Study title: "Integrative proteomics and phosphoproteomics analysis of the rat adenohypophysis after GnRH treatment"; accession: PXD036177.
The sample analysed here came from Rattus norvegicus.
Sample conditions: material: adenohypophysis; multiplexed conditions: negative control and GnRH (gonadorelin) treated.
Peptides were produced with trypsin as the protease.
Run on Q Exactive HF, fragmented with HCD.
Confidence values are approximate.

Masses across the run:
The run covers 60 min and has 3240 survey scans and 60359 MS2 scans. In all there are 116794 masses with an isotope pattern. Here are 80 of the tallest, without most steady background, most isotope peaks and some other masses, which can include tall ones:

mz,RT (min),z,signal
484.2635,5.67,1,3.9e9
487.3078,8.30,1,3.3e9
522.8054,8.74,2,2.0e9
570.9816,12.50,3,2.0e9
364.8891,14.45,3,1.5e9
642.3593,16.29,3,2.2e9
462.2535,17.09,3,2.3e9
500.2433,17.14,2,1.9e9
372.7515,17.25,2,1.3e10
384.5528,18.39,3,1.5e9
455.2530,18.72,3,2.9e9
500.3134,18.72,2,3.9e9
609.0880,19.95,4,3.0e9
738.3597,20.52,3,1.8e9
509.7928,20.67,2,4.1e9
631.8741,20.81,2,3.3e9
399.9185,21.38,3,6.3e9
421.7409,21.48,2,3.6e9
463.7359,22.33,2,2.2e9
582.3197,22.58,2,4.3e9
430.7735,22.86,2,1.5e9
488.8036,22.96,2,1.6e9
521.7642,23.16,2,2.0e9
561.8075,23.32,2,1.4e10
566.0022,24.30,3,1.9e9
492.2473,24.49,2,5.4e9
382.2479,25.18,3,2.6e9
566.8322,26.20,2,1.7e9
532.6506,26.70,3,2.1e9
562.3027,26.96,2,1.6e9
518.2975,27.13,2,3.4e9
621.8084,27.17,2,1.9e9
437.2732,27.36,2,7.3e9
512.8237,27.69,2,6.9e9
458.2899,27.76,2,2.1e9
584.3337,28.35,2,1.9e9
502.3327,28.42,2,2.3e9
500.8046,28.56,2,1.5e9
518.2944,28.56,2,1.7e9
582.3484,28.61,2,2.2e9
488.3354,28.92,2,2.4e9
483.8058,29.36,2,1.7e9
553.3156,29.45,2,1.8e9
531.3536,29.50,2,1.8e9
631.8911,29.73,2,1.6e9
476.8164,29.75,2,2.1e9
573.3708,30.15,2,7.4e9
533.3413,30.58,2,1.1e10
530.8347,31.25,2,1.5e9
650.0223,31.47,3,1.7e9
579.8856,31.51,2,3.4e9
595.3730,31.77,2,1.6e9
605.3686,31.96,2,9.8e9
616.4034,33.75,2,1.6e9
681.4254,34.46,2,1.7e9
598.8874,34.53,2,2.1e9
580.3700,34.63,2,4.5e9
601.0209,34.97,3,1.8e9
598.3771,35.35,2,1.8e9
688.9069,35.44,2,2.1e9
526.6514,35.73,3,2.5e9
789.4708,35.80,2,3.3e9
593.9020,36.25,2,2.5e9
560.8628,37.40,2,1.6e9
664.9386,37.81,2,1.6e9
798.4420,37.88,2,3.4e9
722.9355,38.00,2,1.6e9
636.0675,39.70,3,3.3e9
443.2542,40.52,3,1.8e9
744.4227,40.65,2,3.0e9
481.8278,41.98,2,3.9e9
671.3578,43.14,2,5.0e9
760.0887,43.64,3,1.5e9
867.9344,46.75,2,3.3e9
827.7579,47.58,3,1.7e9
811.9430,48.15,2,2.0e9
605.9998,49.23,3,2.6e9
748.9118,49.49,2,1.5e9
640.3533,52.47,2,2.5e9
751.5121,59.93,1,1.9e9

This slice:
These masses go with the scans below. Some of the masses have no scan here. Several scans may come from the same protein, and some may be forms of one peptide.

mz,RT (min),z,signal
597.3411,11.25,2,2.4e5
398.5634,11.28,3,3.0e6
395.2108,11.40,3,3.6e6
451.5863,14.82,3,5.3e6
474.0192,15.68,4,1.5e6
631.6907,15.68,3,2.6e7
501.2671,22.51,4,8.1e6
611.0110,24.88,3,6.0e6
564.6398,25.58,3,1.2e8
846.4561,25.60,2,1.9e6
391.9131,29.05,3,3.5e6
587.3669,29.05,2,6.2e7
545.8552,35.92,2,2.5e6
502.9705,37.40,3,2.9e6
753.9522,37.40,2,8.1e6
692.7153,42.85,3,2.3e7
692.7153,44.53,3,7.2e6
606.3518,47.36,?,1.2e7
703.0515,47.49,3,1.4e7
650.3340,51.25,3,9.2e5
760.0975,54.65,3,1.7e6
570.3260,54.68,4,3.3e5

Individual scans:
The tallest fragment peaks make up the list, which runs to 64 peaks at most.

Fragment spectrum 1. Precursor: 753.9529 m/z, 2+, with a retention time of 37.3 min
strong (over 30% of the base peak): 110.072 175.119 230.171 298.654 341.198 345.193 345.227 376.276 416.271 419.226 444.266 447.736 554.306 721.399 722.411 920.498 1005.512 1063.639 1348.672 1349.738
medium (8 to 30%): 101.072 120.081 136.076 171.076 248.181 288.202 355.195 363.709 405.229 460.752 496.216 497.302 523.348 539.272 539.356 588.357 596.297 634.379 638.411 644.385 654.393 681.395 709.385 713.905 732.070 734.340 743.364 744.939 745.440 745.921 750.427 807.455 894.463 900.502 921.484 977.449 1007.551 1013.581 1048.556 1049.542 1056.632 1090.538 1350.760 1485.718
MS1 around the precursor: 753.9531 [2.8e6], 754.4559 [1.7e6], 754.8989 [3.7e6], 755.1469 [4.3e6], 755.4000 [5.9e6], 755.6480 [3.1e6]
Sequences that fit:
  (tmt)-DVPQSIVYK(tmt), strong, 90%
From: EGF-containing fibulin-like extracellular matrix protein 1 (Efemp1, O35568)
Identified fragments:
* 101.072 = Q immonium
* 136.076 = Y immonium
* 230.171 = tag ion
* 345.193 = b1
* 376.276 = y1
* 416.271 = a2
* 444.266 = b2
* 638.411 = y3
* 744.939 = precursor-H2O++
* 745.440 = precursor-NH3++
* 1063.639 = y7

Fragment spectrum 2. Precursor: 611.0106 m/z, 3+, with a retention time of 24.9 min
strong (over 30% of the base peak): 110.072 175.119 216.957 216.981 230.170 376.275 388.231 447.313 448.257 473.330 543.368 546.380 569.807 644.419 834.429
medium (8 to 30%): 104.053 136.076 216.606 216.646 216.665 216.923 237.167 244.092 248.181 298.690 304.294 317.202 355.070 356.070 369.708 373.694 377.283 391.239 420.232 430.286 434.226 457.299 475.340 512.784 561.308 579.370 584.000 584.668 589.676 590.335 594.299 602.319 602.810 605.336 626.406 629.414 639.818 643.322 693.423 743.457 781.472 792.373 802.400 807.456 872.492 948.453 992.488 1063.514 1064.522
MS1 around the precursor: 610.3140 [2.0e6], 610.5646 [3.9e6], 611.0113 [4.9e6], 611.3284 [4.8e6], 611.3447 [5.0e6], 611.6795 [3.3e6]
Sequences that fit:
  (tmt)-SLLTHNENM(ox)VAK(tmt), very strong, 99%
From: Large ribosomal subunit protein uL1 (Rpl10a, P62907)
Identified fragments:
* 104.053 = M immonium
* 110.072 = H immonium
* 230.170 = tag ion
* 244.092 = internal NE
* 317.202 = b1
* 376.275 = y1
* 391.239 = b5++
* 430.286 = b2
* 447.313 = y2
* 448.257 = b6++
* 512.784 = b7++
* 543.368 = b3
* 546.380 = y3
* 569.807 = b8++
* 589.676 = precursor-CH4SO+++
* 594.299 = y8++
* 605.336 = precursor-NH3+++
* 626.406 = b4-H2O
* 629.414 = y4-CH4SO
* 643.322 = b9++
* 644.419 = b4
* 693.423 = y4
* 743.457 = y5-CH4SO
* 781.472 = b5
* 807.456 = y5

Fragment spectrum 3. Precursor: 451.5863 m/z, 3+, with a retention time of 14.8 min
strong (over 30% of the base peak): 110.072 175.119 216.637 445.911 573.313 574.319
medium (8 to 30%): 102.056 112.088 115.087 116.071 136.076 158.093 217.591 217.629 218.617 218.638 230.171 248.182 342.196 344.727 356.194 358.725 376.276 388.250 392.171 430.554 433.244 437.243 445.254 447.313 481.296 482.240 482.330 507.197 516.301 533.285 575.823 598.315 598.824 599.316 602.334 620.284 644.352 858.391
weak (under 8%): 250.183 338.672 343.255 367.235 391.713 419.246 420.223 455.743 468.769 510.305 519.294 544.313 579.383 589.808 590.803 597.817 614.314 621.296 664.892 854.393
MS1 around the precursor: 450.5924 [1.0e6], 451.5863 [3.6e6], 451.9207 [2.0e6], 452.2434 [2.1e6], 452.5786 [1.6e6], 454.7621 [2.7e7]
Sequences that fit:
  (tmt)-LRPHLDGC(cam)R, very strong, 99%
From: Hexosyltransferase (Chpf2, D4ADR5)
Identified fragments:
* 110.072 = H immonium
* 112.088 = R-NH3 immonium
* 158.093 = y1-NH3
* 175.119 = y1
* 230.171 = tag ion
* 250.183 = b2++
* 343.255 = b1
* 358.725 = b4-NH3++
* 367.235 = b4++
* 392.171 = y3
* 445.911 = precursor-NH3+++
* 481.296 = b6++
* 482.330 = b2-NH3
* 507.197 = y4
* 579.383 = b3-NH3
* 620.284 = y5
* 854.393 = y7
Likely interfering peptide: (tmt)-TWGHAGAAAAGR/3 at m/z 452.24, with y5 445.254, y7 573.313, b3 574.319, y8 644.352

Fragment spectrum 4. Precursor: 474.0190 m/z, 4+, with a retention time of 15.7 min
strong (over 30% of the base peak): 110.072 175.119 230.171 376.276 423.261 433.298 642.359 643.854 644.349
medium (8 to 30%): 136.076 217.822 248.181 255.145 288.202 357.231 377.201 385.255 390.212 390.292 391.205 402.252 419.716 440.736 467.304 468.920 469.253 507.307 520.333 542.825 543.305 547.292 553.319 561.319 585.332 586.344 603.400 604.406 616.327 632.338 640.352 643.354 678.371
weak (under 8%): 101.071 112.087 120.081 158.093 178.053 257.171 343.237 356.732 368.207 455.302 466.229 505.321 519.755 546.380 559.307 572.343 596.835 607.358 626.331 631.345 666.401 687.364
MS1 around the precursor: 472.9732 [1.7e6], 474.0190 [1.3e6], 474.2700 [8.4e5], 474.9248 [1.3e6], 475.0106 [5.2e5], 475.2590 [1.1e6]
Sequences that fit:
  (tmt)-EEK(tmt)PAASDSSGK(tmt), very strong, 99%
From: RCG52996, isoform CRA_a (Tfg, Q6AYR1)
Identified fragments:
* 230.171 = tag ion
* 376.276 = y1
* 423.261 = b3++
* 433.298 = y2
* 440.736 = y7++
* 507.307 = b5++
* 520.333 = y3
* 542.825 = b6++
* 586.344 = b7++
* 607.358 = y4
* 643.854 = b8++
* 678.371 = b9-H2O++
* 687.364 = b9++
Likely interfering peptide: (tmt)-SPETHGAELPR/3 at m/z 474.92, with y1 175.119, y3 385.255, y5 585.332, y6 642.359, b4 644.349

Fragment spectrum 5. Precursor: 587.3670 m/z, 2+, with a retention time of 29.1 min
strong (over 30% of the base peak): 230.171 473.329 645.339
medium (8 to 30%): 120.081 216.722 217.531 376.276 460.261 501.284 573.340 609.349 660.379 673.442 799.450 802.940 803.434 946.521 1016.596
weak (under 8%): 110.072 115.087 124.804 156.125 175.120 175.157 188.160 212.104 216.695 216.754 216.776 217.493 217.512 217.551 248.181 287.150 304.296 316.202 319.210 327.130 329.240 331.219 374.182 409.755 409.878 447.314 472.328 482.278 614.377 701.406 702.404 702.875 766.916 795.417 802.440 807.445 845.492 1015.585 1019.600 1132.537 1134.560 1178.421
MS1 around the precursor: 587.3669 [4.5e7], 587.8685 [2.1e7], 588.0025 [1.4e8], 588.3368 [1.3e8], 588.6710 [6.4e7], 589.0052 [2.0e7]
Sequences that fit:
  (tmt)-VGDLSPK(tmt), strong, 95%
From: SEC14-like protein 3 (Sec14l3, Q9Z1J8) (or a close relative)
Identified fragments:
* 230.171 = tag ion
* 329.240 = b1
* 376.276 = y1
* 473.329 = y2
* 501.284 = b3
* 614.377 = b4
* 673.442 = y4
* 701.406 = b5
* 845.492 = y6

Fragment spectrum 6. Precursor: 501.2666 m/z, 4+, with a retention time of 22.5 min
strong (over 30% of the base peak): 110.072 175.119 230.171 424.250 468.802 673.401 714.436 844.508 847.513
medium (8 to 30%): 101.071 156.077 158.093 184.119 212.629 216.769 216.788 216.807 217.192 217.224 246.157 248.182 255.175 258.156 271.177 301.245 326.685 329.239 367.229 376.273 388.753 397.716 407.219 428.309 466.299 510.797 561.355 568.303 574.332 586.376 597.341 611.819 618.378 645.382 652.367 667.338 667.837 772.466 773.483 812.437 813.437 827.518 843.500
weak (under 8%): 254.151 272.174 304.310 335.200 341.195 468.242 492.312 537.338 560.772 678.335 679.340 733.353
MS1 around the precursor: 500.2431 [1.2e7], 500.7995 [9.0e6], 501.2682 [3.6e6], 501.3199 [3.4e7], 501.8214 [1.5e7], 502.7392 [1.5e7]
Sequences that fit:
  (tmt)-HGLDQSDEDFK(tmt)PR, very strong, 99%
From: Hexosyltransferase (Chpf2, D4ADR5)
Identified fragments:
* 101.071 = Q immonium
* 110.072 = H immonium
* 158.093 = y1-NH3
* 175.119 = y1
* 184.119 = b1++
* 212.629 = b2++
* 230.171 = tag ion
* 272.174 = y2
* 326.685 = b4++
* 367.229 = b1
* 388.753 = y4++
* 424.250 = b2
* 537.338 = b3
* 568.303 = y7++
* 611.819 = y8++
* 652.367 = b4
* 667.338 = y9-NH3++
* 667.837 = y9-NH3++ isotope
* 733.353 = y10++

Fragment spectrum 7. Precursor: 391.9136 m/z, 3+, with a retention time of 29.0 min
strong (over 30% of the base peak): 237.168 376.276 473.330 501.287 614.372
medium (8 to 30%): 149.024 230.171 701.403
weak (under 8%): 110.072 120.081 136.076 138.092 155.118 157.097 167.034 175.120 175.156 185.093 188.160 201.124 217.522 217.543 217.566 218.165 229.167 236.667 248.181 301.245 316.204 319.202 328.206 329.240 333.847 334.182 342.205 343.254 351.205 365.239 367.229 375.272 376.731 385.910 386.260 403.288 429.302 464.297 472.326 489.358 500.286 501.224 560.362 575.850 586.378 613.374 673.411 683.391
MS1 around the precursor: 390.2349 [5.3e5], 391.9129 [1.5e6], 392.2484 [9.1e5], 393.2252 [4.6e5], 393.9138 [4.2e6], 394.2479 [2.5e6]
The same neutral mass as scan 5, at another charge and at about the same time. Recurring here: that scan's b1, b3, b4, b5, y1 and y2.
Sequences that fit:
  (tmt)-VGDLSPK(tmt), very strong, 99%
From: SEC14-like protein 3 (Sec14l3, Q9Z1J8) (or a close relative)
Identified fragments:
* 157.097 = internal SP-CO
* 185.093 = internal SP
* 201.124 = internal LS
* 230.171 = tag ion
* 237.168 = y2++
* 301.245 = a1
* 329.240 = b1
* 376.276 = y1
* 385.910 = precursor-H2O+++
* 386.260 = b2
* 473.330 = y2
* 501.287 = b3
* 560.362 = y3
* 586.378 = a4
* 614.372 = b4
* 673.411 = a5
* 683.391 = b5-H2O
* 701.403 = b5

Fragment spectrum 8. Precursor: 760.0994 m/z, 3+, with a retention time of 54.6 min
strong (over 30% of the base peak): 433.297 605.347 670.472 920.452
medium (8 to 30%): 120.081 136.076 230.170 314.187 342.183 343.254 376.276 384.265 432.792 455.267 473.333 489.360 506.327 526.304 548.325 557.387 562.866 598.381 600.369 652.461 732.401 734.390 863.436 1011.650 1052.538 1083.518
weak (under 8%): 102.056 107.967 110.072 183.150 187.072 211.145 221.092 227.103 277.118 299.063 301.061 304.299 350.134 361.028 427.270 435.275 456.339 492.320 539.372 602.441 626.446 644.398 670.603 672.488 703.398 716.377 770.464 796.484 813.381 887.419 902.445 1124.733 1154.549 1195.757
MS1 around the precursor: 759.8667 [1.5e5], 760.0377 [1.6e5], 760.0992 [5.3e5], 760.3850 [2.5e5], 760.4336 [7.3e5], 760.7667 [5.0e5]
Sequences that fit:
  (tmt)-IITIPPFLAYGEEGDGK(tmt), very strong, 99%
From: Peptidyl-prolyl cis-trans isomerase FKBP9 (Fkbp9, Q66H94)
Identified fragments:
* 102.056 = E immonium
* 120.081 = F immonium
* 136.076 = Y immonium
* 183.150 = internal IP-CO
* 187.072 = internal GE
* 211.145 = internal IP
* 221.092 = internal YG
* 230.170 = tag ion
* 342.183 = internal PPF
* 343.254 = b1
* 350.134 = internal YGE
* 376.276 = y1
* 433.297 = y2
* 455.267 = internal IPPF
* 456.339 = b2
* 526.304 = internal PPFLA
* 539.372 = b3-H2O
* 548.325 = y3
* 557.387 = b3
* 605.347 = y4
* 652.461 = b4-H2O
* 670.472 = b4
* 716.377 = y5-H2O
* 734.390 = y5
* 863.436 = y6
* 902.445 = y7-H2O
* 920.452 = y7
* 1011.650 = b7
* 1083.518 = y8
* 1124.733 = b8
* 1154.549 = y9
* 1195.757 = b9

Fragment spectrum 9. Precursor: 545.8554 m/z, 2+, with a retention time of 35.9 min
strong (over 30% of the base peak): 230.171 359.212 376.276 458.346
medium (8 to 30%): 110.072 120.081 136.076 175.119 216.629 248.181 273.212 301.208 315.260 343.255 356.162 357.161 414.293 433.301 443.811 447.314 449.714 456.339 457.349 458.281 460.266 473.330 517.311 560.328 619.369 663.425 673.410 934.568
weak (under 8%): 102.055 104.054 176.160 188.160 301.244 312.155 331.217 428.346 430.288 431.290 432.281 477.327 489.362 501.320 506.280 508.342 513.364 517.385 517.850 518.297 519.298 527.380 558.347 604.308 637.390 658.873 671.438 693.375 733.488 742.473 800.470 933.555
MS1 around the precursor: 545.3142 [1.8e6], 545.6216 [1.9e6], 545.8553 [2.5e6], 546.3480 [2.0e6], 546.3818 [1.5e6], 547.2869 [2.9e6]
Sequences that fit: unknown

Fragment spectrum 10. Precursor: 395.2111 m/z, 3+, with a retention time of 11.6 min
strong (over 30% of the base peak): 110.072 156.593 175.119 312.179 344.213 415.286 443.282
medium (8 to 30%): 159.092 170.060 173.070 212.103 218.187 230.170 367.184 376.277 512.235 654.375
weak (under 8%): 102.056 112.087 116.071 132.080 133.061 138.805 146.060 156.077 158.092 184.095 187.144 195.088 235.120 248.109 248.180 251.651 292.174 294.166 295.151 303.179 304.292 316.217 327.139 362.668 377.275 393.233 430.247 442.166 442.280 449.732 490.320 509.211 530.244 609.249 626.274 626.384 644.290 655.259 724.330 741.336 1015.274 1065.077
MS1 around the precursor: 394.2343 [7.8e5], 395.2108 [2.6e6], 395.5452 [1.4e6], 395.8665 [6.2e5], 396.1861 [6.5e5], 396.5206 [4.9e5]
Sequences that fit:
  (tmt)-NVPNW(diox)HR, strong, 90%
From: GTP-binding nuclear protein Ran (Ran, P62828)
Identified fragments:
* 110.072 = H immonium
* 112.087 = R-NH3 immonium
* 156.593 = y2++
* 158.092 = y1-NH3
* 159.092 = W immonium
* 175.119 = y1
* 212.103 = internal PN
* 230.170 = tag ion
* 294.166 = y2-H2O
* 295.151 = y2-NH3
* 312.179 = y2
* 316.217 = a1
* 344.213 = b1
* 415.286 = a2
* 443.282 = b2
* 512.235 = y3-H2O
* 530.244 = y3
* 626.384 = a4
* 644.290 = y4
* 654.375 = b4
* 741.336 = y5

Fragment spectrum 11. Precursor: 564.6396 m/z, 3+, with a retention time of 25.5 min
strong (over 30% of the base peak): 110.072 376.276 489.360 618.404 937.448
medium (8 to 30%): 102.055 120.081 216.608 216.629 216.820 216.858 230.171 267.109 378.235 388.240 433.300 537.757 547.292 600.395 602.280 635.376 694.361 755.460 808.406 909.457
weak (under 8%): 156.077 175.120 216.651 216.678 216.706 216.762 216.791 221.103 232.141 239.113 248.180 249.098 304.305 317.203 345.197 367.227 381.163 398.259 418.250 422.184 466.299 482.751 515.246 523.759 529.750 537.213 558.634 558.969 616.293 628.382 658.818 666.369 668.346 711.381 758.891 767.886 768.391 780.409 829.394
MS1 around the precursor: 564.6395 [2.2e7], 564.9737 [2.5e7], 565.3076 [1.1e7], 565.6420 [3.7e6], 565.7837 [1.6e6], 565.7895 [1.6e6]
Sequences that fit:
  (tmt)-STEFNEHELK(tmt), very strong, 99%
From: Visinin-like protein 1 (Vsnl1, P62762)
Identified fragments:
* 102.055 = E immonium
* 110.072 = H immonium
* 120.081 = F immonium
* 230.171 = tag ion
* 239.113 = internal EH-CO
* 249.098 = internal EH-H2O
* 267.109 = internal EH
* 317.203 = b1
* 376.276 = y1
* 378.235 = y4++
* 418.250 = b2
* 489.360 = y2
* 537.757 = b7++
* 547.292 = b3
* 558.634 = precursor-H2O+++
* 558.969 = precursor-NH3+++
* 600.395 = y3-H2O
* 602.280 = b8++
* 618.404 = y3
* 658.818 = b9++
* 666.369 = a4
* 694.361 = b4
* 755.460 = y4
* 780.409 = a5
* 808.406 = b5
* 909.457 = a6
* 937.448 = b6

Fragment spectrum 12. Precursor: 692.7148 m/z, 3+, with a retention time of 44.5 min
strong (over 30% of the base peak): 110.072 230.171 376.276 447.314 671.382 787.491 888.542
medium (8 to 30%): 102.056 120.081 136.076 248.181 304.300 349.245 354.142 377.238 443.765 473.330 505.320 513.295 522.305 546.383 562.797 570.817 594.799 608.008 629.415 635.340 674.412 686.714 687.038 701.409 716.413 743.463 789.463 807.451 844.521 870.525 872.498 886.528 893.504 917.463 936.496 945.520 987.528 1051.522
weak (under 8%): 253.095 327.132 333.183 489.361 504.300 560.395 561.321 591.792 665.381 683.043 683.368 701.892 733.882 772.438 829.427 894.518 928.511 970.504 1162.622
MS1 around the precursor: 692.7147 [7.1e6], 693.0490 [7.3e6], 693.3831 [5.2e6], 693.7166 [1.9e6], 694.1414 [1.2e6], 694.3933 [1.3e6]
Compared with scan 2, this peptide measures about 245.11 Da heavier. The peaks in common include scan 2's y1, y2, y3 and y5. Moved by the same mass, divided by the ion's charge: that scan's b6++ to 570.817 (b8++ here), b7++ to 635.340 (b9++ here).
Sequences that fit:
  (tmt)-FPSLLTHN(deam)ENM(ox)VAK(tmt), very strong, 99%
From: Large ribosomal subunit protein uL1 (Rpl10a, P62907)
Identified fragments:
* 102.056 = E immonium
* 110.072 = H immonium
* 120.081 = F immonium
* 230.171 = tag ion
* 253.095 = internal HN(deam)
* 349.245 = a1
* 354.142 = internal THN(deam)
* 376.276 = y1
* 377.238 = b1
* 447.314 = y2
* 504.300 = b7-H2O++
* 513.295 = b7++
* 546.383 = y3
* 561.321 = b3
* 562.797 = y8-CH4SO++
* 570.817 = b8++
* 594.799 = y8++
* 629.415 = y4-CH4SO
* 635.340 = b9++
* 671.382 = precursor-CH4SO+++
* 674.412 = b4
* 686.714 = precursor-H2O+++
* 687.038 = precursor-NH3+++
* 743.463 = y5-CH4SO
* 787.491 = b5
* 807.451 = y5
* 870.525 = b6-H2O
* 888.542 = b6
* 936.496 = y6
* 987.528 = y7-CH4SO
* 1051.522 = y7

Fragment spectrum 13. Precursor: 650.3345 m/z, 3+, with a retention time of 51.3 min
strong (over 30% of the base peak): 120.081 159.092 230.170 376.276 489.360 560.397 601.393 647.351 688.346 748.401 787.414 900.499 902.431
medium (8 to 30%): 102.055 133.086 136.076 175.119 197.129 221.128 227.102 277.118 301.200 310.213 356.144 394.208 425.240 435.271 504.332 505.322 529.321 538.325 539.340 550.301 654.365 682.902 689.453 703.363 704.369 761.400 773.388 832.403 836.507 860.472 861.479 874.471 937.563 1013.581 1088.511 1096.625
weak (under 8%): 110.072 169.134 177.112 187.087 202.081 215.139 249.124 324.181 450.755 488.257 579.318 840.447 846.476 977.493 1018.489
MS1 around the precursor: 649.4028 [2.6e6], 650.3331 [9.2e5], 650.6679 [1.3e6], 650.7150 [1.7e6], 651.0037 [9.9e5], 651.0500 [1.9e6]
Sequences that fit:
  (tmt)-EELGDEWLTPDLFR, very strong, 99%
From: deoxyribose-phosphate aldolase (Dera, F1M1H0)
Identified fragments:
* 102.055 = E immonium
* 120.081 = F immonium
* 159.092 = W immonium
* 175.119 = y1
* 230.170 = tag ion
* 324.181 = y5++
* 435.271 = y3
* 488.257 = b2
* 550.301 = y4
* 647.351 = y5
* 748.401 = y6
* 773.388 = b5
* 861.479 = y7
* 902.431 = b6
* 1088.511 = b7
Likely interfering peptide: (tmt)-QTNDVLLTFEALK(tmt)/3 at m/z 650.72, with y1 376.276, y2 489.360, y3 560.397, b4 688.346, b5 787.414, y5 836.507, b6 900.499, b7 1013.581

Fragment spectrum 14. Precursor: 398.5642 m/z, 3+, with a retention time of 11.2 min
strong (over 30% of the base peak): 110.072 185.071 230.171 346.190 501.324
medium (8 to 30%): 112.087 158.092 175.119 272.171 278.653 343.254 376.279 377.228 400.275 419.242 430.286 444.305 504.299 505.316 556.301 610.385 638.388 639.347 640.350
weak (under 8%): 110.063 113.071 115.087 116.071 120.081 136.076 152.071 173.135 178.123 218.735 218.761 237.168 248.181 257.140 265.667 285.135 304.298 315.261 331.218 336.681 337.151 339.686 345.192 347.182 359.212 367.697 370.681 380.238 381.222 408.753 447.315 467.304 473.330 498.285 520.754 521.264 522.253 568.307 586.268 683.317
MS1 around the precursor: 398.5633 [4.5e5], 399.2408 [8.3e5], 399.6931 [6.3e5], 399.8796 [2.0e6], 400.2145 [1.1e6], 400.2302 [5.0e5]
Sequences that fit:
  (tmt)-TVAHHFPR, very strong, 99%
From: Hexosyltransferase (Chpf2, D4ADR5)
Identified fragments:
* 110.072 = H immonium
* 112.087 = R-NH3 immonium
* 120.081 = F immonium
* 158.092 = y1-NH3
* 175.119 = y1
* 230.171 = tag ion
* 257.140 = internal HF-CO
* 272.171 = y2
* 278.653 = y4++
* 285.135 = internal HF
* 331.218 = b1
* 347.182 = y5++
* 419.242 = y3
* 430.286 = b2
* 473.330 = a3
* 501.324 = b3
* 556.301 = y4
* 610.385 = a4
* 638.388 = b4

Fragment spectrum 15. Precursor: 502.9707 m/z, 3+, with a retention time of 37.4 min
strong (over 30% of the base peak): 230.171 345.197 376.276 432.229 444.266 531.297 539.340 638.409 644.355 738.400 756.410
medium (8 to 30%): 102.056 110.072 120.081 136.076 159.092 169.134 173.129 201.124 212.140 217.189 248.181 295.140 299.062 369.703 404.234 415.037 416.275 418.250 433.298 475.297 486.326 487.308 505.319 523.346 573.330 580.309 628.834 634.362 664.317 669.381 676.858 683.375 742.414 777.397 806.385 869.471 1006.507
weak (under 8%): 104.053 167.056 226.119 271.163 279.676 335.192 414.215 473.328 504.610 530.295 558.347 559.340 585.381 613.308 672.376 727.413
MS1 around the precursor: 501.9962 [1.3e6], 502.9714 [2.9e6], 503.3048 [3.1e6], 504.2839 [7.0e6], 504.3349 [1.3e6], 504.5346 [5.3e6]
Same neutral mass as scan 1, in a different charge state and at about the same time. Recurring here: scan 1's b1, b2, y1 and y3.
Sequences that fit:
  (tmt)-DVPQSIVYK(tmt), very strong, 99%
From: EGF-containing fibulin-like extracellular matrix protein 1 (Efemp1, O35568)
Identified fragments:
* 136.076 = Y immonium
* 230.171 = tag ion
* 345.197 = b1
* 376.276 = y1
* 416.275 = a2
* 444.266 = b2
* 539.340 = y2
* 638.409 = y3
* 669.381 = b4
* 738.400 = b5-H2O
* 756.410 = b5

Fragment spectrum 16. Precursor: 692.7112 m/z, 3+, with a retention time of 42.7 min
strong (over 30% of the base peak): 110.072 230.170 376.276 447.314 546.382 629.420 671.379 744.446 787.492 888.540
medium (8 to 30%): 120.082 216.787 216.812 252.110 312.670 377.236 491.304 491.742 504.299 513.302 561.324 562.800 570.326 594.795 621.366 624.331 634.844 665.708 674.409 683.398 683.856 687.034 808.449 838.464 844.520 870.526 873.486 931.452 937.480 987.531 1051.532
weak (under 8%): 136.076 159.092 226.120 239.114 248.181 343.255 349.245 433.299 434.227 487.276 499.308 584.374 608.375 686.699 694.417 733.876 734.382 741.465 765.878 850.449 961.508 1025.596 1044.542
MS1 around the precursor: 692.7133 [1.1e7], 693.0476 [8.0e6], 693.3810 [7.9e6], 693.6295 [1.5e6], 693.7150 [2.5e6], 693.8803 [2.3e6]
The same precursor as scan 12, but 2 min earlier. A modification may sit on another residue here, which would move the fragments between the two sites. Recurring here: scan 12's b5, b6, b7++, y1, y2, y3, y7 and y8++.
Sequences that fit:
  (tmt)-FPSLLTHNEN(deam)M(ox)VAK(tmt), very strong, 99%
From: Large ribosomal subunit protein uL1 (Rpl10a, P62907)
Identified fragments:
* 110.072 = H immonium
* 120.082 = F immonium
* 230.170 = tag ion
* 239.114 = internal TH
* 252.110 = internal HN
* 349.245 = a1
* 376.276 = y1
* 377.236 = b1
* 447.314 = y2
* 504.299 = b7-H2O++
* 513.302 = b7++
* 546.382 = y3
* 561.324 = b3
* 562.800 = y8-CH4SO++
* 570.326 = b8++
* 594.795 = y8++
* 629.420 = y4-CH4SO
* 634.844 = b9++
* 671.379 = precursor-CH4SO+++
* 674.409 = b4
* 687.034 = precursor-NH3+++
* 744.446 = y5-CH4SO
* 765.878 = b11++
* 787.492 = b5
* 808.449 = y5
* 850.449 = y13++
* 870.526 = b6-H2O
* 873.486 = y6-CH4SO
* 888.540 = b6
* 937.480 = y6
* 987.531 = y7-CH4SO
* 1025.596 = b7
* 1051.532 = y7

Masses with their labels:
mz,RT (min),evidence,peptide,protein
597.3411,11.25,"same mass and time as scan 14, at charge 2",(tmt)-TVAHHFPR,Chpf2
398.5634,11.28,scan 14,(tmt)-TVAHHFPR,Chpf2
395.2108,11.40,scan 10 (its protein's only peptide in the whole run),(tmt)-NVPNW(diox)HR,Ran (rests on one peptide)
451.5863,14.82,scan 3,(tmt)-LRPHLDGC(cam)R,Chpf2
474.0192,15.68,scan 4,(tmt)-EEK(tmt)PAASDSSGK(tmt),Tfg
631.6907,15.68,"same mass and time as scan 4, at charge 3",(tmt)-EEK(tmt)PAASDSSGK(tmt),Tfg
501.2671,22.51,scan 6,(tmt)-HGLDQSDEDFK(tmt)PR,Chpf2
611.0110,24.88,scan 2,(tmt)-SLLTHNENM(ox)VAK(tmt),Rpl10a
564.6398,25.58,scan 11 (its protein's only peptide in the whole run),(tmt)-STEFNEHELK(tmt),Vsnl1 (rests on one peptide)
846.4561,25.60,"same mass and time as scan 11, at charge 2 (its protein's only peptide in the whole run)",(tmt)-STEFNEHELK(tmt),Vsnl1 (rests on one peptide)
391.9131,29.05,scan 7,(tmt)-VGDLSPK(tmt),Sec14l3 (or a close relative)
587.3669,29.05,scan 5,(tmt)-VGDLSPK(tmt),Sec14l3 (or a close relative)
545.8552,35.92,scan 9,unknown,-
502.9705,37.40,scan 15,(tmt)-DVPQSIVYK(tmt),Efemp1
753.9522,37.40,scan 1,(tmt)-DVPQSIVYK(tmt),Efemp1
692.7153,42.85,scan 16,(tmt)-FPSLLTHNEN(deam)M(ox)VAK(tmt),Rpl10a
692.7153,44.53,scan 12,(tmt)-FPSLLTHN(deam)ENM(ox)VAK(tmt),Rpl10a
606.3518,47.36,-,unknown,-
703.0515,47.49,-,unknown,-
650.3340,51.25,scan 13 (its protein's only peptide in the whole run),(tmt)-EELGDEWLTPDLFR,Dera (rests on one peptide)
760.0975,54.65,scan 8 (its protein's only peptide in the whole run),(tmt)-IITIPPFLAYGEEGDGK(tmt),Fkbp9 (rests on one peptide)
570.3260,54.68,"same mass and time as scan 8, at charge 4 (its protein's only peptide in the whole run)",(tmt)-IITIPPFLAYGEEGDGK(tmt),Fkbp9 (rests on one peptide)

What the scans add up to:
- Scans 2, 12 and 16: 2 peptides of Large ribosomal subunit protein uL1 (Rpl10a, P62907). These scans cover residues 134-147 of its 217 residues.
- Scans 3, 6 and 14: 3 peptides of Hexosyltransferase (Chpf2, D4ADR5). These scans cover residues 59-71, 123-130 and 239-247 of its 770 residues.